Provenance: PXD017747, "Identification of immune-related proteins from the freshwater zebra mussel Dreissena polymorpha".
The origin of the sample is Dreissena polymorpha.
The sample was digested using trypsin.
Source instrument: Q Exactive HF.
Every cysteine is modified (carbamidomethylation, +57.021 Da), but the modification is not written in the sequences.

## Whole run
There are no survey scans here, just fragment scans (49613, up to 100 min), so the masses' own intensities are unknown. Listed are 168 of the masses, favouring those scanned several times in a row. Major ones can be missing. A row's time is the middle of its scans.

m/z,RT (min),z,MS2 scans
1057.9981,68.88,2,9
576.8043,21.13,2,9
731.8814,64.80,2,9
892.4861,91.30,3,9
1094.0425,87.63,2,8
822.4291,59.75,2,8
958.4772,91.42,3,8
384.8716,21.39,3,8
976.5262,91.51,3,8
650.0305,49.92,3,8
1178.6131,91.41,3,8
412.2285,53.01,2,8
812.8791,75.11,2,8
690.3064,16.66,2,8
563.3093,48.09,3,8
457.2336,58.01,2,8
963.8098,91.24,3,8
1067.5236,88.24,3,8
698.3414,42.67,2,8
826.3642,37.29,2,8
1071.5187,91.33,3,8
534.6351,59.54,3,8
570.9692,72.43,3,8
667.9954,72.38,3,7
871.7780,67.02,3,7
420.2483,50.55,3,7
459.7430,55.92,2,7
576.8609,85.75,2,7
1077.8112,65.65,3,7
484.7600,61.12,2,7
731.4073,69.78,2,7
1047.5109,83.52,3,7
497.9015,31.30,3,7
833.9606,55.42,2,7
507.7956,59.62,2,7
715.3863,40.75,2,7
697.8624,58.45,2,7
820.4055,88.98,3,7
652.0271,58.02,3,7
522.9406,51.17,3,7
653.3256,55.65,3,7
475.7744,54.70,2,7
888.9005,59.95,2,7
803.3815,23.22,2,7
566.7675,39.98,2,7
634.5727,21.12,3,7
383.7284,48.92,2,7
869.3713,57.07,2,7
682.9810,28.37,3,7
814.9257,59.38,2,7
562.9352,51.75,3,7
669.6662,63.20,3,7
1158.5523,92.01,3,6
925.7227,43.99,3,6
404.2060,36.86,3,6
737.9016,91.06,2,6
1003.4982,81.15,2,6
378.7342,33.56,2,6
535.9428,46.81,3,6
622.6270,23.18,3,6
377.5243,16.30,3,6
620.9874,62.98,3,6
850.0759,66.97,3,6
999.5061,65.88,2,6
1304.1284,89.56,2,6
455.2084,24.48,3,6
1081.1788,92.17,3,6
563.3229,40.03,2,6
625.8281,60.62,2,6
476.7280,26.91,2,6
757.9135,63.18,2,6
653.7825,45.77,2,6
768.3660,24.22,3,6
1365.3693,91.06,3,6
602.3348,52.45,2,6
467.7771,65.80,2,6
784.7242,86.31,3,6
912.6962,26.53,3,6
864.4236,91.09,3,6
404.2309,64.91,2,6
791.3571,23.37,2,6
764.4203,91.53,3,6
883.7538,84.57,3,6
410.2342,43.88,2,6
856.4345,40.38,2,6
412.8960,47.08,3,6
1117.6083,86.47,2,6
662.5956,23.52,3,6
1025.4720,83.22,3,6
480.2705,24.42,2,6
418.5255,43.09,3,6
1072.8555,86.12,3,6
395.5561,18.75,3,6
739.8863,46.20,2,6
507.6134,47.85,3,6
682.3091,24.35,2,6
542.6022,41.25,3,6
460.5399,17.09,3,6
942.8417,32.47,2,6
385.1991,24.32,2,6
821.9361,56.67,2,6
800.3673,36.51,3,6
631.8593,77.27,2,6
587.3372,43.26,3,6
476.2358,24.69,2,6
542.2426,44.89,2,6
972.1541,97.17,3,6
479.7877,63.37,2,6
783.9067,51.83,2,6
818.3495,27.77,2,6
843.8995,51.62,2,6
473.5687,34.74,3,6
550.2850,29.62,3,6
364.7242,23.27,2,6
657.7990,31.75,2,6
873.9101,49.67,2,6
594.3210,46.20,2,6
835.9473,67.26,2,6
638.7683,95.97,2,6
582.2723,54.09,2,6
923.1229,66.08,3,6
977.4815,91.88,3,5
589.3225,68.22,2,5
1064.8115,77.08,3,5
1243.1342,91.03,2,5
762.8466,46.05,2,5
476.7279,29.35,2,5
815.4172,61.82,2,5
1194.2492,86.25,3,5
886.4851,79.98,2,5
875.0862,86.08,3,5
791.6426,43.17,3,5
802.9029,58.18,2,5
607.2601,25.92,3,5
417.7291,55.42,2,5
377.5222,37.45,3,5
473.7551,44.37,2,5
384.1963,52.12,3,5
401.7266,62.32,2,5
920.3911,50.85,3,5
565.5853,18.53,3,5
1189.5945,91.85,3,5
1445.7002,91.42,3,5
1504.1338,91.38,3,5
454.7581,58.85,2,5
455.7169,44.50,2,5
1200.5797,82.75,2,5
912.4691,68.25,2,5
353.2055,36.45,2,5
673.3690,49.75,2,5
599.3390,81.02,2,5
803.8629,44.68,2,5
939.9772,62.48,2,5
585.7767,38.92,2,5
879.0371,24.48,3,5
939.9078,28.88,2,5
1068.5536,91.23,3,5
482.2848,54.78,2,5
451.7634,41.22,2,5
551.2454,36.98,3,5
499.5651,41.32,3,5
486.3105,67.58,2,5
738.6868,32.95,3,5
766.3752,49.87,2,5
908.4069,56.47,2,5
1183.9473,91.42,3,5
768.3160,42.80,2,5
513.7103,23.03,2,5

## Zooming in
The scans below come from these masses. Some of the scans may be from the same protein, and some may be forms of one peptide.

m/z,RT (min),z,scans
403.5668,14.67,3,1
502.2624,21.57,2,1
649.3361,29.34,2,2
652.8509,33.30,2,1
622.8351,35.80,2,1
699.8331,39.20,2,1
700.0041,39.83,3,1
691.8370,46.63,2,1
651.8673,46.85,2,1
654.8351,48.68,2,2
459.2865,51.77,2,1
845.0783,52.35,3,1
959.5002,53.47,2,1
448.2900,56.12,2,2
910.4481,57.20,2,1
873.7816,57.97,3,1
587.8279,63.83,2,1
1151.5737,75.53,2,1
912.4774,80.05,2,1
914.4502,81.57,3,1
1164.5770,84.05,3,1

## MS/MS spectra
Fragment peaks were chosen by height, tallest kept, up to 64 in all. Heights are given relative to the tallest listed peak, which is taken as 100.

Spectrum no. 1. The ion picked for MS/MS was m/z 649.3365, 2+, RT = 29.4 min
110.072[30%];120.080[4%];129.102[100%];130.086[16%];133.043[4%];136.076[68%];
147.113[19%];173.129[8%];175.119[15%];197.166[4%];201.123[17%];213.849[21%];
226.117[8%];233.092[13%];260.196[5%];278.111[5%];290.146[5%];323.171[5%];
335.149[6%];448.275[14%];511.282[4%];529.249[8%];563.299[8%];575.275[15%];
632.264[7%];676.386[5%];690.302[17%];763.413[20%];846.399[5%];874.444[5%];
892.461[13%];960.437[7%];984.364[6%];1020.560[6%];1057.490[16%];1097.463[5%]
Best candidate: YNKESIDSTLK, 0.99
Protein: Vitellogenin domain-containing protein (DPMN_085284, A0A9D3YGL5)
Peak identities: 129.10 -> y(1)-H2O+, 130.09 -> y(1)-NH3+, 136.08 -> Y immonium, 147.11 -> y(1)+, 260.20 -> y(2)+, 278.11 -> b(2)+, 448.28 -> y(4)+, 563.30 -> y(5)+, 676.39 -> y(6)+, 763.41 -> y(7)+, 874.44 -> y(8)-H2O+, 892.46 -> y(8)+, 1020.56 -> y(9)+

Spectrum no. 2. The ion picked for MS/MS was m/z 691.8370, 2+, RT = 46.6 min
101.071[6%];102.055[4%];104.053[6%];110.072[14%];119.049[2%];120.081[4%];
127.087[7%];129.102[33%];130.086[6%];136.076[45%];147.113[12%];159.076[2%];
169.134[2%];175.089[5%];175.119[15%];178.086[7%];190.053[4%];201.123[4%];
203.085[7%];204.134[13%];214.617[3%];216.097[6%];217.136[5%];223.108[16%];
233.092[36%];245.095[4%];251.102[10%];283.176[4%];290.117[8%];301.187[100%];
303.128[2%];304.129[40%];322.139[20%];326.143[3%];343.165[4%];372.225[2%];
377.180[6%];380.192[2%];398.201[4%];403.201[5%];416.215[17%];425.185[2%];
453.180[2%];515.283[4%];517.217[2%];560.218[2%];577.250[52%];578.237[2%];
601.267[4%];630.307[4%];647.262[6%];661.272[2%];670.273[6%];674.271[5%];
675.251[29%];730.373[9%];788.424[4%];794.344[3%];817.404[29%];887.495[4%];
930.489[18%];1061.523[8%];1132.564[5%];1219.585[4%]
Best candidate: YSAMLSSQVDPGK, 0.99
Protein: Vitellogenin domain-containing protein (DPMN_085284, A0A9D3YGL5)
Peak identities: 101.07 -> Q immonium, 104.05 -> M immonium, 129.10 -> y(1)-H2O+, 130.09 -> y(1)-NH3+, 136.08 -> Y immonium, 147.11 -> y(1)+, 159.08 -> int SA, 175.09 -> int AM-CO, 201.12 -> int LS, 203.09 -> int AM, 204.13 -> y(2)+, 216.10 -> int SQ, 223.11 -> a(2)+, 233.09 -> b(2)-H2O+, 251.10 -> b(2)+, 283.18 -> y(3)-H2O+, 290.12 -> int SAM, 301.19 -> y(3)+, 303.13 -> int SSQ, 304.13 -> b(3)-H2O+, 322.14 -> b(3)+, 398.20 -> y(4)-H2O+, 403.20 -> int SAML, 416.22 -> y(4)+, 425.19 -> a(4)+, 453.18 -> b(4)+, 515.28 -> y(5)+, 730.37 -> y(7)+, 817.40 -> y(8)+, 930.49 -> y(9)+, 1061.52 -> y(10)+, 1132.56 -> y(11)+

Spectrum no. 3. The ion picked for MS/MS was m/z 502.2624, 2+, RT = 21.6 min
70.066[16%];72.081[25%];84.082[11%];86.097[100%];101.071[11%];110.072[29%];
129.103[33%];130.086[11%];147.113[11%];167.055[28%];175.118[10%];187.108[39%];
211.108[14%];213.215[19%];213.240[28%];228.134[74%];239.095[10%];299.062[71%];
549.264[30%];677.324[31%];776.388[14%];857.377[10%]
Best candidate: LNVQSGTER, 0.99
Protein: Ig-like domain-containing protein (DPMN_072950, A0A9D4BY98)
Peak identities: 72.08 -> V immonium, 86.10 -> L/I immonium, 101.07 -> Q immonium, 175.12 -> y(1)+, 211.11 -> b(2)-NH3+, 228.13 -> b(2)+, 549.26 -> y(5)+, 677.32 -> y(6)+, 776.39 -> y(7)+

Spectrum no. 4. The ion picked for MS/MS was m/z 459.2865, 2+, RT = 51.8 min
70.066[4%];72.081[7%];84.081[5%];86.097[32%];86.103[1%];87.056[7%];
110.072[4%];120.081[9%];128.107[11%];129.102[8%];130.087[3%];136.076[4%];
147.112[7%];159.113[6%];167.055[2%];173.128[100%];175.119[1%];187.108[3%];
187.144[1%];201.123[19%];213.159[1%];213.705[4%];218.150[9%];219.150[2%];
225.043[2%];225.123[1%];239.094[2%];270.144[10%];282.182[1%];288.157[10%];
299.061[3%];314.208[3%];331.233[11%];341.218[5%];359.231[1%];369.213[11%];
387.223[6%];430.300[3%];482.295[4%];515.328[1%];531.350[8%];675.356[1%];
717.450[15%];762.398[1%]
Best candidate: SLSVTLGLK, 0.95
Protein: Uncharacterized protein (DPMN_194463, A0A9D3XYP0)
Peak identities: 72.08 -> V immonium, 84.08 -> K-NH3 immonium, 86.10 -> L/I immonium, 129.10 -> y(1)-H2O+, 130.09 -> y(1)-NH3+, 147.11 -> y(1)+, 159.11 -> int SV-CO, 173.13 -> a(2)+, 187.11 -> int SV, 201.12 -> b(2)+, 270.14 -> b(3)-H2O+, 288.16 -> b(3)+, 314.21 -> int VTL, 359.23 -> y(7)++, 369.21 -> b(4)-H2O+, 387.22 -> b(4)+, 430.30 -> y(4)+, 531.35 -> y(5)+, 717.45 -> y(7)+

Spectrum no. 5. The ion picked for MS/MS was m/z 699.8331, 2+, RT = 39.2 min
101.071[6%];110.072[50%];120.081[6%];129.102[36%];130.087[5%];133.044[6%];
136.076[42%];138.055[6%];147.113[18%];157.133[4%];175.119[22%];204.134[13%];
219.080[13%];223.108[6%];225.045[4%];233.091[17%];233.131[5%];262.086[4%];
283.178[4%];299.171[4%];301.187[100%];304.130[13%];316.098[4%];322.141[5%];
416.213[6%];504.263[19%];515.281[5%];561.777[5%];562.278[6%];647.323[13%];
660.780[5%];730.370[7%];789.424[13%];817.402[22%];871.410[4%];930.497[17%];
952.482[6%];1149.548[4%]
Compared with scan 2, this peptide measures about 15.99 Da heavier. The peaks in common include that scan's y(1)+, y(2)+, y(3)+, y(4)+, y(5)+, y(7)+, y(8)+ and y(9)+.
Best candidate: YSAM(+15.99)LSSQVDPGK, 0.99
Protein: Vitellogenin domain-containing protein (DPMN_085284, A0A9D3YGL5)
Peak identities: 101.07 -> Q immonium, 129.10 -> y(1)-H2O+, 130.09 -> y(1)-NH3+, 136.08 -> Y immonium, 147.11 -> y(1)+, 204.13 -> y(2)+, 219.08 -> int AM(+15.99), 223.11 -> a(2)+, 233.09 -> b(2)-H2O+, 283.18 -> y(3)-H2O+, 301.19 -> y(3)+, 304.13 -> b(3)-H2O+, 322.14 -> b(3)+, 416.21 -> y(4)+, 515.28 -> y(5)+, 730.37 -> y(7)+, 817.40 -> y(8)+, 930.50 -> y(9)+

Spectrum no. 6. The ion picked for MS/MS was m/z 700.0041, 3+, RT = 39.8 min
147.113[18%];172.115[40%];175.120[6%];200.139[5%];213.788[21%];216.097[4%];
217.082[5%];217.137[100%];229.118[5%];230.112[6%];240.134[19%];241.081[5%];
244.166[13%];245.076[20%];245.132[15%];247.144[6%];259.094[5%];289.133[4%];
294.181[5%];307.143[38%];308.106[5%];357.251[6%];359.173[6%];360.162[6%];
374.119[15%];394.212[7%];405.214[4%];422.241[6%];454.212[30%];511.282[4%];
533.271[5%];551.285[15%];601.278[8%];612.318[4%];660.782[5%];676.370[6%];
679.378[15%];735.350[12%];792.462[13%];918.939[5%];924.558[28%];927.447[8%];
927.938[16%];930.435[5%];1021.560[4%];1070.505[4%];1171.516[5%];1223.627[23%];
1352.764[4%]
Best candidate: MLDEEEKSDTQLKEQFK, 0.99
Protein: ALIX V-shaped domain-containing protein (DPMN_056792, A0A9D4HTJ0)
Peak identities: 147.11 -> y(1)+, 217.08 -> int DT, 217.14 -> a(2)+, 229.12 -> int LD, 230.11 -> int TQ, 241.08 -> int EE-H2O, 245.08 -> int DE, 245.13 -> b(2)+, 259.09 -> int EE, 294.18 -> y(2)+, 360.16 -> b(3)+, 374.12 -> int DEE, 405.21 -> y(3)-NH3+, 422.24 -> y(3)+, 511.28 -> y(8)++, 533.27 -> y(4)-H2O+, 551.29 -> y(4)+, 612.32 -> y(10)++, 676.37 -> y(11)++, 679.38 -> y(5)+, 792.46 -> y(6)+, 918.94 -> y(15)-NH3++, 927.45 -> y(15)++, 1021.56 -> y(8)+, 1223.63 -> y(10)+

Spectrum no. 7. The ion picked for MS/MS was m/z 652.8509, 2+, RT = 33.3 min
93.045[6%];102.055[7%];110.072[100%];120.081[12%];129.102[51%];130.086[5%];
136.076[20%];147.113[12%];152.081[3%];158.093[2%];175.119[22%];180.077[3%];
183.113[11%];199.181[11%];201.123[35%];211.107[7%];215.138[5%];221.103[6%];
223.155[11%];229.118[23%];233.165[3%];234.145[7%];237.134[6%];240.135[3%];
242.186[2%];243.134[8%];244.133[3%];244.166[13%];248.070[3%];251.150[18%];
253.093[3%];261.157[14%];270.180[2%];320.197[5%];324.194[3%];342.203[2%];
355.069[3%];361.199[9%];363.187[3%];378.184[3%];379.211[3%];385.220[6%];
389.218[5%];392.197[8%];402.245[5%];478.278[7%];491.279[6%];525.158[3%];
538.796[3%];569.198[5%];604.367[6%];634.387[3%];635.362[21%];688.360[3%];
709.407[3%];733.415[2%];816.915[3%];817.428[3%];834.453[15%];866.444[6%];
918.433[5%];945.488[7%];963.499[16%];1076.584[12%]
Best candidate: EVIETELKESK, 0.99
Protein: ALIX V-shaped domain-containing protein (DPMN_056792, A0A9D4HTJ0)
Peak identities: 102.06 -> a(1)+, 129.10 -> y(1)-H2O+, 130.09 -> y(1)-NH3+, 147.11 -> y(1)+, 201.12 -> a(2)+, 211.11 -> b(2)-H2O+, 229.12 -> b(2)+, 234.15 -> y(2)+, 324.19 -> b(3)-H2O+, 342.20 -> b(3)+, 363.19 -> y(3)+, 491.28 -> y(4)+, 538.80 -> y(9)++, 604.37 -> y(5)+, 733.42 -> y(6)+, 817.43 -> y(7)-NH3+, 834.45 -> y(7)+, 945.49 -> y(8)-H2O+, 963.50 -> y(8)+, 1076.58 -> y(9)+

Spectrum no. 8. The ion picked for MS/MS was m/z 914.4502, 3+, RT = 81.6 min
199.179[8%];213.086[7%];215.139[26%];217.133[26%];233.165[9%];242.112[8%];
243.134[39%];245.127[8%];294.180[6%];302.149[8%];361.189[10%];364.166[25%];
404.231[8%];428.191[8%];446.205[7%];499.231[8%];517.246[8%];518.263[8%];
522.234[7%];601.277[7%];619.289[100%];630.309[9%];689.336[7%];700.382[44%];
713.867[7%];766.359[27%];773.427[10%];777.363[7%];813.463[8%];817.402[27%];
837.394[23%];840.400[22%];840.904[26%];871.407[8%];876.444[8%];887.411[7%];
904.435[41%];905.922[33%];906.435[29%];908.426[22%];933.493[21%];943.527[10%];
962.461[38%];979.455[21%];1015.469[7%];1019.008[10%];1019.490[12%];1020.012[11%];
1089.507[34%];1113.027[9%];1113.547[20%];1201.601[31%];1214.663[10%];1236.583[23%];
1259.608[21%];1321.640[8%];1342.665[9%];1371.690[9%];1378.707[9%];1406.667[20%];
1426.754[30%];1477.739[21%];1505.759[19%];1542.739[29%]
Best candidate: SGPFGALFRPDNFVFGQSGAGNNWAK, 0.99
Protein: Tubulin beta chain (DPMN_082856, A0A9D3Y8V0)
Peak identities: 242.11 -> b(3)+, 302.15 -> int GPF, 361.19 -> int NFV, 404.23 -> y(3)+, 428.19 -> b(5)-H2O+, 446.21 -> b(5)+, 499.23 -> b(6)-H2O+, 517.25 -> b(6)+, 518.26 -> y(4)+, 630.31 -> b(12)++, 689.34 -> y(6)+, 817.40 -> y(8)+, 887.41 -> y(9)-NH3+, 904.44 -> y(9)+, 908.43 -> precursor-H2O+++, 933.49 -> b(9)+, 1015.47 -> y(10)-NH3+, 1089.51 -> y(11)+, 1113.03 -> y(20)++, 1236.58 -> y(12)+, 1259.61 -> b(12)+, 1406.67 -> b(13)+, 1505.76 -> b(14)+

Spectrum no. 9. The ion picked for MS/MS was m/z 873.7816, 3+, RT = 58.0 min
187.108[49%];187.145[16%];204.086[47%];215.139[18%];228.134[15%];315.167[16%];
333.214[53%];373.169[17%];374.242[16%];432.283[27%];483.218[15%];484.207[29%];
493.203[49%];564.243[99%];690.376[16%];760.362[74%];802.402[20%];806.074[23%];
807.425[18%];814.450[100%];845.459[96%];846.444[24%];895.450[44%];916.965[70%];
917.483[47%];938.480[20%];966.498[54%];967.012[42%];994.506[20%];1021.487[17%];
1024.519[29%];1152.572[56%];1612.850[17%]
Best candidate: SVQGSLDVGYPDRHIVGNYEVSVK with an M+1 precursor, 0.90
Protein: Vitellogenin domain-containing protein (DPMN_085284, A0A9D3YGL5)
Peak identities: 187.11 -> b(2)+, 315.17 -> b(3)+, 333.21 -> y(3)+, 373.17 -> int GSLD, 432.28 -> y(4)+, 895.45 -> y(8)+, 916.97 -> y(16)++, 966.50 -> y(17)++, 994.51 -> y(9)+, 1152.57 -> y(21)++, 1612.85 -> y(14)+

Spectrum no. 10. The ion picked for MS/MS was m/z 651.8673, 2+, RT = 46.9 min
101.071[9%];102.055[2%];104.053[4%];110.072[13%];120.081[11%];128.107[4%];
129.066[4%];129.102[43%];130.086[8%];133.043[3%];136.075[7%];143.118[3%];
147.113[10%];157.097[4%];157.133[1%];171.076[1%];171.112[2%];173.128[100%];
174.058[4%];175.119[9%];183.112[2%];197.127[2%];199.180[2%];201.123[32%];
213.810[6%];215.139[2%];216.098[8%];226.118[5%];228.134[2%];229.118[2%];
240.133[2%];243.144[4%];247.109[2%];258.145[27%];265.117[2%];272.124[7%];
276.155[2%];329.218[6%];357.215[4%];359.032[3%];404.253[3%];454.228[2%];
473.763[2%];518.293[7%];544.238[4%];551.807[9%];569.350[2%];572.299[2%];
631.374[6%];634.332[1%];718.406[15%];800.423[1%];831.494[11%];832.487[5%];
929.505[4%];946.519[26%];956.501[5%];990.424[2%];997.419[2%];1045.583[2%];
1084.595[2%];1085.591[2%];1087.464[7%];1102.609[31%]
Best candidate: SIGVDLSLNKEK, 0.99
Protein: Vitellogenin domain-containing protein (DPMN_085284, A0A9D3YGL5)
Peak identities: 102.06 -> E immonium, 129.10 -> y(1)-H2O+, 130.09 -> y(1)-NH3+, 143.12 -> int IG-CO, 147.11 -> y(1)+, 157.10 -> int GV, 171.11 -> int IG, 173.13 -> a(2)+, 183.11 -> b(2)-H2O+, 201.12 -> b(2)+, 228.13 -> int LN, 229.12 -> int DL, 240.13 -> b(3)-H2O+, 243.14 -> int NK, 258.15 -> b(3)+, 272.12 -> int GVD, 276.16 -> y(2)+, 329.22 -> a(4)+, 357.22 -> b(4)+, 404.25 -> y(3)+, 454.23 -> b(5)-H2O+, 473.76 -> y(8)++, 518.29 -> y(4)+, 551.81 -> y(10)++, 631.37 -> y(5)+, 718.41 -> y(6)+, 831.49 -> y(7)+, 946.52 -> y(8)+, 1045.58 -> y(9)+, 1084.60 -> y(10)-H2O+, 1085.59 -> y(10)-NH3+, 1102.61 -> y(10)+

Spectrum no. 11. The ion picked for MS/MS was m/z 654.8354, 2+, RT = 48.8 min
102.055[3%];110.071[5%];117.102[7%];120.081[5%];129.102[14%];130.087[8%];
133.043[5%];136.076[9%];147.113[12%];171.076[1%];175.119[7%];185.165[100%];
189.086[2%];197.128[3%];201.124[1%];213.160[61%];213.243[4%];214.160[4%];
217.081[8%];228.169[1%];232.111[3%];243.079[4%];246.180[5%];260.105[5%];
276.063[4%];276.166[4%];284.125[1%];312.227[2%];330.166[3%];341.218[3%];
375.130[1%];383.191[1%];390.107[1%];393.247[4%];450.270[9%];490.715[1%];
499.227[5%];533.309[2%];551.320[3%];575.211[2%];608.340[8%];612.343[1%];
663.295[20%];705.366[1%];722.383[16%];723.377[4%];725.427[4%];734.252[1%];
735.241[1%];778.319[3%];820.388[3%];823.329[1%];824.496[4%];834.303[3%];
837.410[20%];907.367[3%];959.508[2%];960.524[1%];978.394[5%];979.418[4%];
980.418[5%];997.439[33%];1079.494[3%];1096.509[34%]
Best candidate: VIVCDNGTGFVK, 0.99
Protein: Actin-related protein 2 (DPMN_071390, A0A9D3Z2V3)
Peak identities: 120.08 -> F immonium, 129.10 -> y(1)-H2O+, 130.09 -> y(1)-NH3+, 133.04 -> C(cam) immonium, 147.11 -> y(1)+, 185.17 -> a(2)+, 213.16 -> b(2)+, 228.17 -> y(2)-H2O+, 232.11 -> int VC-CO, 246.18 -> y(2)+, 260.11 -> int VC, 276.06 -> int CD, 312.23 -> b(3)+, 375.13 -> int VCD, 390.11 -> int CDN, 393.25 -> y(3)+, 450.27 -> y(4)+, 490.72 -> y(9)-NH3++, 499.23 -> y(9)++, 533.31 -> y(5)-H2O+, 551.32 -> y(5)+, 608.34 -> y(6)+, 722.38 -> y(7)+, 820.39 -> y(8)-NH3+, 837.41 -> y(8)+, 980.42 -> y(9)-NH3+, 997.44 -> y(9)+, 1096.51 -> y(10)+

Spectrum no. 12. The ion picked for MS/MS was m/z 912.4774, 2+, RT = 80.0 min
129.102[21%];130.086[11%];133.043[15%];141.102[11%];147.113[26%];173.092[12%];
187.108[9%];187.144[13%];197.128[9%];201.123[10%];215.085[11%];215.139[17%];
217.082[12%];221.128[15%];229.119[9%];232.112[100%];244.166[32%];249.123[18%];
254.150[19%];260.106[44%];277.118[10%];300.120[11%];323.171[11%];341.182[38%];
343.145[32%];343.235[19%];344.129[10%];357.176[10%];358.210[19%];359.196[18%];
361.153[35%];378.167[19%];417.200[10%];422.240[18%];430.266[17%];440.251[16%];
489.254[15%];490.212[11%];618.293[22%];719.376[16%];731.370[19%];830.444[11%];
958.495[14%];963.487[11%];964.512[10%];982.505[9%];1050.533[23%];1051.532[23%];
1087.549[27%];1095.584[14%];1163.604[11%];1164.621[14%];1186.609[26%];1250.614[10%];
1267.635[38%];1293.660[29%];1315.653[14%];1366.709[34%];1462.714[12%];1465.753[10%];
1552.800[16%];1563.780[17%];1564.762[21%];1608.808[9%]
Best candidate: ITSEVELSMLSMASPVK with an M+2 precursor, 0.90
Protein: Vitellogenin domain-containing protein (DPMN_085284, A0A9D3YGL5)
Peak identities: 129.10 -> y(1)-H2O+, 130.09 -> y(1)-NH3+, 147.11 -> y(1)+, 187.14 -> a(2)+, 197.13 -> b(2)-H2O+, 215.14 -> b(2)+, 343.24 -> y(3)+, 430.27 -> y(4)+, 719.38 -> y(7)+, 1050.53 -> y(10)+, 1051.53 -> y(10)+ isotope, 1163.60 -> y(11)+

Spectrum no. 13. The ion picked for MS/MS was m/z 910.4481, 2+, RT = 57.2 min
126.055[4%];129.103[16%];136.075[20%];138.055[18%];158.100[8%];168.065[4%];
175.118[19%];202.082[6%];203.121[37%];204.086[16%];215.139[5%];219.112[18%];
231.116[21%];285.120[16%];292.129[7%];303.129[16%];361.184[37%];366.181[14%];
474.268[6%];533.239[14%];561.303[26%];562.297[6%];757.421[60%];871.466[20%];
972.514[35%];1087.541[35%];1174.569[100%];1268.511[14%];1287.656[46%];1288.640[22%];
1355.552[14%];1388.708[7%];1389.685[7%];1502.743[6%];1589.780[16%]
Best candidate: M(+15.99)VANTLSDTNPVSVGE(+14.02)R, 0.35
Protein: Ig-like domain-containing protein (DPMN_072950, A0A9D4BY98), if the peptide is right
Peak identities: 175.12 -> y(1)+, 215.14 -> int TL, 219.11 -> a(2)+, 474.27 -> y(4)+, 533.24 -> b(5)+, 561.30 -> y(5)+, 757.42 -> y(7)+, 871.47 -> y(8)+, 972.51 -> y(9)+, 1087.54 -> y(10)+, 1174.57 -> y(11)+, 1287.66 -> y(12)+, 1388.71 -> y(13)+

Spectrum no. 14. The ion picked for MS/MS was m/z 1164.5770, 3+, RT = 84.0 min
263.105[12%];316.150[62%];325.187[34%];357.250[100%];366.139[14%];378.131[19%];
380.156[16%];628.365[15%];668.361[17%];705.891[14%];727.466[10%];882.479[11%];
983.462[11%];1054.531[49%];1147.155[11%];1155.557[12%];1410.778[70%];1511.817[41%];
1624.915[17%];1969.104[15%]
Best candidate: SLDFDSADSMEPVQTLELTPDDVKEGSLIPLK with an M+2 precursor, 0.50; SLDFDSADSMEPVQ(+0.98)TLELTPDDVKEGSLIPLK with an M+1 precursor, 0.10
Protein: Thioredoxin-like protein 1 (DPMN_036376, A0A9D4RLV6), if the peptide is right
Peak identities under the best match: 316.15 -> b(3)+, 325.19 -> int PVQ, 357.25 -> y(3)+, 378.13 -> int DFD, 668.36 -> int PVQTLE, 705.89 -> y(13)++, 727.47 -> y(7)+, 1410.78 -> y(13)+, 1511.82 -> y(14)+, 1624.92 -> y(15)+

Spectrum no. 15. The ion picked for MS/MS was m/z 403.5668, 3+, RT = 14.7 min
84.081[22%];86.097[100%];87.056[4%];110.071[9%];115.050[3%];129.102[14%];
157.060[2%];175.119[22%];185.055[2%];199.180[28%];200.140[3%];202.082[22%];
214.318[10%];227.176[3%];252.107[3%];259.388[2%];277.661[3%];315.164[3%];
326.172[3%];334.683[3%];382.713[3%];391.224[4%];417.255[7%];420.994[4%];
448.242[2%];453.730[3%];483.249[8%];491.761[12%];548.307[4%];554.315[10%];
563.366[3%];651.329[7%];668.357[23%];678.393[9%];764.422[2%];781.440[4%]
Best candidate: LLSNINHNKR, 0.99
Protein: Vitellogenin domain-containing protein (DPMN_085284, A0A9D3YGL5)
Peak identities: 84.08 -> K-NH3 immonium, 86.10 -> L/I immonium, 87.06 -> N immonium, 110.07 -> H immonium, 175.12 -> y(1)+, 199.18 -> a(2)+, 202.08 -> int SN, 227.18 -> b(2)+, 252.11 -> int NH, 277.66 -> y(4)++, 315.16 -> int LSN, 326.17 -> y(5)-NH3++, 334.68 -> y(5)++, 382.71 -> y(6)-NH3++, 391.22 -> y(6)++, 417.26 -> y(3)+, 448.24 -> y(7)++, 483.25 -> y(8)-NH3++, 491.76 -> y(8)++, 548.31 -> y(9)++, 554.32 -> y(4)+, 651.33 -> y(5)-NH3+, 668.36 -> y(5)+, 764.42 -> y(6)-NH3+, 781.44 -> y(6)+

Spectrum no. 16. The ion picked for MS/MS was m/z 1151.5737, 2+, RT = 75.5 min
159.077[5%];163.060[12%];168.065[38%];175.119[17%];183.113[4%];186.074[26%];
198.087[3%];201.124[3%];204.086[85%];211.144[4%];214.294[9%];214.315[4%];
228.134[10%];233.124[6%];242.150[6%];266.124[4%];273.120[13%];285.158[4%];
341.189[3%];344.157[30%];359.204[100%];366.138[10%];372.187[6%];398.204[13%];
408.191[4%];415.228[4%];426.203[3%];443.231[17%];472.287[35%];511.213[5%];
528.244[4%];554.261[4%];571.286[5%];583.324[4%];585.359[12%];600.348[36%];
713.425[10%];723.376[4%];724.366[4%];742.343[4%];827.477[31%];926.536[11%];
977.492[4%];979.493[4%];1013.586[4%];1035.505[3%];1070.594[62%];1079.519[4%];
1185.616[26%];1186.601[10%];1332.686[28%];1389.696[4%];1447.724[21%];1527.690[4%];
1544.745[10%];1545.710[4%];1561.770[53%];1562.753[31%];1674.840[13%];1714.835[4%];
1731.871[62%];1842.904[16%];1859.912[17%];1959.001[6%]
Best candidate: ASGQVQGLNDFDGSVNIQLPSR, 0.99
Protein: Vitellogenin domain-containing protein (DPMN_085284, A0A9D3YGL5)
Peak identities: 159.08 -> b(2)+, 175.12 -> y(1)+, 198.09 -> b(3)-H2O+, 211.14 -> int LP, 228.13 -> int QV, 242.15 -> int IQ, 273.12 -> int SGQ, 285.16 -> int GQV, 341.19 -> y(3)-H2O+, 344.16 -> b(4)+, 359.20 -> y(3)+, 372.19 -> int SGQV, 415.23 -> a(5)+, 426.20 -> b(5)-NH3+, 443.23 -> b(5)+, 472.29 -> y(4)+, 554.26 -> b(6)-NH3+, 571.29 -> b(6)+, 583.32 -> y(5)-NH3+, 600.35 -> y(5)+, 713.43 -> y(6)+, 723.38 -> b(8)-H2O+, 724.37 -> y(13)++, 827.48 -> y(7)+, 926.54 -> y(8)+, 1013.59 -> y(9)+, 1035.51 -> y(19)-NH3++, 1070.59 -> y(10)+, 1185.62 -> y(11)+, 1332.69 -> y(12)+, 1447.72 -> y(13)+, 1544.75 -> y(14)-NH3+, 1561.77 -> y(14)+, 1674.84 -> y(15)+, 1714.84 -> y(16)-NH3+, 1731.87 -> y(16)+, 1842.90 -> y(17)-NH3+, 1859.91 -> y(17)+, 1959.00 -> y(18)+

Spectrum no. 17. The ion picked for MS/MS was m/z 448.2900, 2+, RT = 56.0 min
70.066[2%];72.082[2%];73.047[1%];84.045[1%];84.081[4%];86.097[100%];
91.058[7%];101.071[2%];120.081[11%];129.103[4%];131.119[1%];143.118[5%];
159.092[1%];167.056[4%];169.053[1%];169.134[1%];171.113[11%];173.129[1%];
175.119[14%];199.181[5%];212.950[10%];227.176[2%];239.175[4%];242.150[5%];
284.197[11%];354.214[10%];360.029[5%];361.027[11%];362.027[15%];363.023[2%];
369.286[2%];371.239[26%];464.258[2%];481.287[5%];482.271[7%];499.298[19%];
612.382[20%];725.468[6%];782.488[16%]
Best candidate: LGLLQPVR, 0.99
Protein: Ig-like domain-containing protein (DPMN_072950, A0A9D4BY98)
Peak identities: 70.07 -> P immonium, 72.08 -> V immonium, 84.05 -> Q-NH3 immonium, 86.10 -> L/I immonium, 101.07 -> Q immonium, 143.12 -> a(2)+, 171.11 -> b(2)+, 175.12 -> y(1)+, 199.18 -> int LL-CO, 227.18 -> int LL, 242.15 -> int LQ, 284.20 -> b(3)+, 354.21 -> y(3)-NH3+, 371.24 -> y(3)+, 481.29 -> y(4)-H2O+, 482.27 -> y(4)-NH3+, 499.30 -> y(4)+, 612.38 -> y(5)+, 725.47 -> y(6)+, 782.49 -> y(7)+

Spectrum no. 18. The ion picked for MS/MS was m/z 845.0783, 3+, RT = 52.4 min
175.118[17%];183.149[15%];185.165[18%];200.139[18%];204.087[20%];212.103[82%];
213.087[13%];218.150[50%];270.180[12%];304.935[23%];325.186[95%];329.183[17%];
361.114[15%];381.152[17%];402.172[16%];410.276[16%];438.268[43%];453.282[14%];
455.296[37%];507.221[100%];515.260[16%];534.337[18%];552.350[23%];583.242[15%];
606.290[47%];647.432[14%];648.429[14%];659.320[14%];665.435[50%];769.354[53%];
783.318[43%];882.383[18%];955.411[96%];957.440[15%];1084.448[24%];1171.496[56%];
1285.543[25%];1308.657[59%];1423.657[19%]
Best candidate: LPNIKVPDKDQNSEGEYVCEAK, 0.98
Protein: a variant or close relative of Ig-like domain-containing protein (DPMN_072950, A0A9D4BY98)
Peak identities: 183.15 -> a(2)+, 200.14 -> y(2)-H2O+, 212.10 -> int PN, 213.09 -> int PD, 218.15 -> y(2)+, 325.19 -> b(3)+, 329.18 -> y(3)-H2O+, 361.11 -> int CEA, 410.28 -> a(4)+, 438.27 -> b(4)+, 453.28 -> int PNIK, 455.30 -> int NIKV, 507.22 -> y(4)+, 552.35 -> int PNIKV, 606.29 -> y(5)+, 647.43 -> b(6)-H2O+, 665.44 -> b(6)+, 769.35 -> y(6)+, 955.41 -> y(8)+, 1084.45 -> y(9)+, 1171.50 -> y(10)+, 1285.54 -> y(11)+

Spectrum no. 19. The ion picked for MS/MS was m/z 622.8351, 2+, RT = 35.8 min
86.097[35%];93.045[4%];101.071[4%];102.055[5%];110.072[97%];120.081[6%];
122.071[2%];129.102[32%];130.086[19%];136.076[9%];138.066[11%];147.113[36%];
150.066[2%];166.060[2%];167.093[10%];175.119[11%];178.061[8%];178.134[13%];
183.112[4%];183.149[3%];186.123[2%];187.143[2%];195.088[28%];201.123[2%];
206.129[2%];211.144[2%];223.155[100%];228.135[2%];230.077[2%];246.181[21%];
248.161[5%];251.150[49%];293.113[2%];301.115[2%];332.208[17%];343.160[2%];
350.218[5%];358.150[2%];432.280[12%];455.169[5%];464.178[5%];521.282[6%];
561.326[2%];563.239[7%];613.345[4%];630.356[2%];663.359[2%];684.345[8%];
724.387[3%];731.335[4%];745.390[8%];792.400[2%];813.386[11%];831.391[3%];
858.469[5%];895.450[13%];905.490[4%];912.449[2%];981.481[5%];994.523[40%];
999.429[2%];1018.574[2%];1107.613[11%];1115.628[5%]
Best candidate: HIVGNYEVSVK, 0.99
Protein: Vitellogenin domain-containing protein (DPMN_085284, A0A9D3YGL5)
Peak identities: 86.10 -> L/I immonium, 102.06 -> E immonium, 110.07 -> H immonium, 129.10 -> y(1)-H2O+, 130.09 -> y(1)-NH3+, 136.08 -> Y immonium, 147.11 -> y(1)+, 223.16 -> a(2)+, 246.18 -> y(2)+, 251.15 -> b(2)+, 293.11 -> int YE, 332.21 -> b(3)-H2O+, 350.22 -> b(3)+, 432.28 -> y(4)+, 464.18 -> int GNYE, 521.28 -> b(5)+, 561.33 -> y(5)+, 684.35 -> b(6)+, 724.39 -> y(6)+, 813.39 -> b(7)+, 895.45 -> y(8)+, 912.45 -> b(8)+, 981.48 -> b(9)-H2O+, 994.52 -> y(9)+, 1107.61 -> y(10)+

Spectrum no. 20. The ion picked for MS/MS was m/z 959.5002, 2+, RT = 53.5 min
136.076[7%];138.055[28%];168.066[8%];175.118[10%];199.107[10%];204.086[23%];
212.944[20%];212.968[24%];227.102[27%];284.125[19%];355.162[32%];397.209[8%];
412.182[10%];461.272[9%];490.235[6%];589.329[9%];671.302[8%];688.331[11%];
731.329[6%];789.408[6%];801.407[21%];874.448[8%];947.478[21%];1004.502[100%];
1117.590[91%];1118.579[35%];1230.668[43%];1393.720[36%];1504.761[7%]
Best candidate: LGPEQYILGGTAEQGKEK, 0.99
Protein: Vitellogenin domain-containing protein (DPMN_085284, A0A9D3YGL5)
Peak identities: 136.08 -> Y immonium, 199.11 -> int PE-CO, 227.10 -> int PE, 284.13 -> int GPE, 355.16 -> int PEQ, 397.21 -> b(4)+, 412.18 -> int GPEQ, 461.27 -> y(4)+, 589.33 -> y(5)+, 671.30 -> b(6)-NH3+, 688.33 -> b(6)+, 789.41 -> y(7)+, 801.41 -> b(7)+, 874.45 -> y(16)++, 947.48 -> y(9)+, 1004.50 -> y(10)+, 1117.59 -> y(11)+, 1230.67 -> y(12)+, 1393.72 -> y(13)+, 1504.76 -> y(14)-NH3+

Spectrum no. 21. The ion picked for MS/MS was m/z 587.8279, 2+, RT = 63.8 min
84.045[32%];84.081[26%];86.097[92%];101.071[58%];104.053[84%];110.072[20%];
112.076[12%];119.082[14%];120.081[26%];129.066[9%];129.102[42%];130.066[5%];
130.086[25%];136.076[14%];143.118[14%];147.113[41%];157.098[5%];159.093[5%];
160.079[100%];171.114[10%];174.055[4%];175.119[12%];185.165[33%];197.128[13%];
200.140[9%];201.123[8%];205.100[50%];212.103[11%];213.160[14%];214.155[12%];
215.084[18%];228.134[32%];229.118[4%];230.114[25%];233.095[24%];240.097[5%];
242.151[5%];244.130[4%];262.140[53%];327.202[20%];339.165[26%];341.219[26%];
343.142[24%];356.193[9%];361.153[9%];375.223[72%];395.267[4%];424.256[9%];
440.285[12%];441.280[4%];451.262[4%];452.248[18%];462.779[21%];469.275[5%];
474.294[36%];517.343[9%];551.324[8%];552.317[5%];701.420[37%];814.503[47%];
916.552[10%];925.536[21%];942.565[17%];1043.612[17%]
Best candidate: MTQLNLVLDK, 0.99
Protein: Vitellogenin domain-containing protein (DPMN_085284, A0A9D3YGL5)
Peak identities: 84.05 -> Q-NH3 immonium, 84.08 -> K-NH3 immonium, 86.10 -> L/I immonium, 101.07 -> Q immonium, 104.05 -> M immonium, 129.10 -> y(1)-H2O+, 130.09 -> y(1)-NH3+, 147.11 -> y(1)+, 185.17 -> int LV-CO, 200.14 -> int LN-CO, 201.12 -> int LD-CO, 205.10 -> a(2)+, 212.10 -> int TQ-H2O, 213.16 -> int LV, 214.16 -> int QL-CO, 215.08 -> b(2)-H2O+, 228.13 -> int LN, 229.12 -> int LD, 230.11 -> int TQ, 233.10 -> b(2)+, 242.15 -> int QL, 244.13 -> y(2)-H2O+, 262.14 -> y(2)+, 327.20 -> int NLV, 341.22 -> int LNL, 343.14 -> b(3)-H2O+, 356.19 -> int QLN, 361.15 -> b(3)+, 375.22 -> y(3)+, 440.29 -> int LNLV, 462.78 -> y(8)-H2O++, 469.28 -> int QLNL, 474.29 -> y(4)+, 701.42 -> y(6)+, 814.50 -> y(7)+, 925.54 -> y(8)-NH3+, 942.57 -> y(8)+, 1043.61 -> y(9)+

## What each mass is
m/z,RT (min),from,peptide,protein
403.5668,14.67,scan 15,LLSNINHNKR,Vitellogenin domain-containing protein (A0A9D3YGL5)
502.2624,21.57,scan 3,LNVQSGTER,Ig-like domain-containing protein (A0A9D4BY98)
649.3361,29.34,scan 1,YNKESIDSTLK,Vitellogenin domain-containing protein (A0A9D3YGL5)
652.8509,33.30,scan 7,EVIETELKESK,ALIX V-shaped domain-containing protein (A0A9D4HTJ0)
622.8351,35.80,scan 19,HIVGNYEVSVK,Vitellogenin domain-containing protein (A0A9D3YGL5)
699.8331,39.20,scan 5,YSAM(+15.99)LSSQVDPGK,Vitellogenin domain-containing protein (A0A9D3YGL5)
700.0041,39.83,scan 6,MLDEEEKSDTQLKEQFK,ALIX V-shaped domain-containing protein (A0A9D4HTJ0)
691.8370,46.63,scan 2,YSAMLSSQVDPGK,Vitellogenin domain-containing protein (A0A9D3YGL5)
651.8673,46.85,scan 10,SIGVDLSLNKEK,Vitellogenin domain-containing protein (A0A9D3YGL5)
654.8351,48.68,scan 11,VIVCDNGTGFVK,Actin-related protein 2 (A0A9D3Z2V3)
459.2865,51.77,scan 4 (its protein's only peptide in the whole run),SLSVTLGLK,Uncharacterized protein (A0A9D3XYP0) (rests on one peptide)
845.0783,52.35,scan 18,LPNIKVPDKDQNSEGEYVCEAK,a variant or close relative of Ig-like domain-containing protein (A0A9D4BY98)
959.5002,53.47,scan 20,LGPEQYILGGTAEQGKEK,Vitellogenin domain-containing protein (A0A9D3YGL5)
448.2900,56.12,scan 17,LGLLQPVR,Ig-like domain-containing protein (A0A9D4BY98)
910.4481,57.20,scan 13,M(+15.99)VANTLSDTNPVSVGE(+14.02)R (only a guess),"Ig-like domain-containing protein (A0A9D4BY98), if the peptide is right"
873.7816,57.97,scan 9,SVQGSLDVGYPDRHIVGNYEVSVK with an M+1 precursor,Vitellogenin domain-containing protein (A0A9D3YGL5)
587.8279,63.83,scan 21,MTQLNLVLDK,Vitellogenin domain-containing protein (A0A9D3YGL5)
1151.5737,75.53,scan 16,ASGQVQGLNDFDGSVNIQLPSR,Vitellogenin domain-containing protein (A0A9D3YGL5)
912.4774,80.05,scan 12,ITSEVELSMLSMASPVK with an M+2 precursor,Vitellogenin domain-containing protein (A0A9D3YGL5)
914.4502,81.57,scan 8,SGPFGALFRPDNFVFGQSGAGNNWAK,Tubulin beta chain (A0A9D3Y8V0)
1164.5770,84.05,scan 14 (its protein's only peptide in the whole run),SLDFDSADSMEPVQTLELTPDDVKEGSLIPLK with an M+2 precursor (uncertain),"Thioredoxin-like protein 1 (A0A9D4RLV6), if the peptide is right (rests on one peptide)"

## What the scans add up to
- Scans 1, 2, 5, 9, 10, 12, 15, 16, 19, 20 and 21: 10 peptides of Vitellogenin domain-containing protein (DPMN_085284, A0A9D3YGL5). These scans cover residues 1013-1024, 1195-1204, 1308-1317, 1390-1400, 1467-1483, 1490-1544 and 1570-1591 of its 1638 residues.
- Scans 3, 17 and 18: 3 peptides of Ig-like domain-containing protein (DPMN_072950, A0A9D4BY98) or of its close relatives. Scan 13 may belong here too.
- Scans 6 and 7: 2 peptides of ALIX V-shaped domain-containing protein (DPMN_056792, A0A9D4HTJ0). These scans cover residues 120-136 and 229-239 of its 336 residues.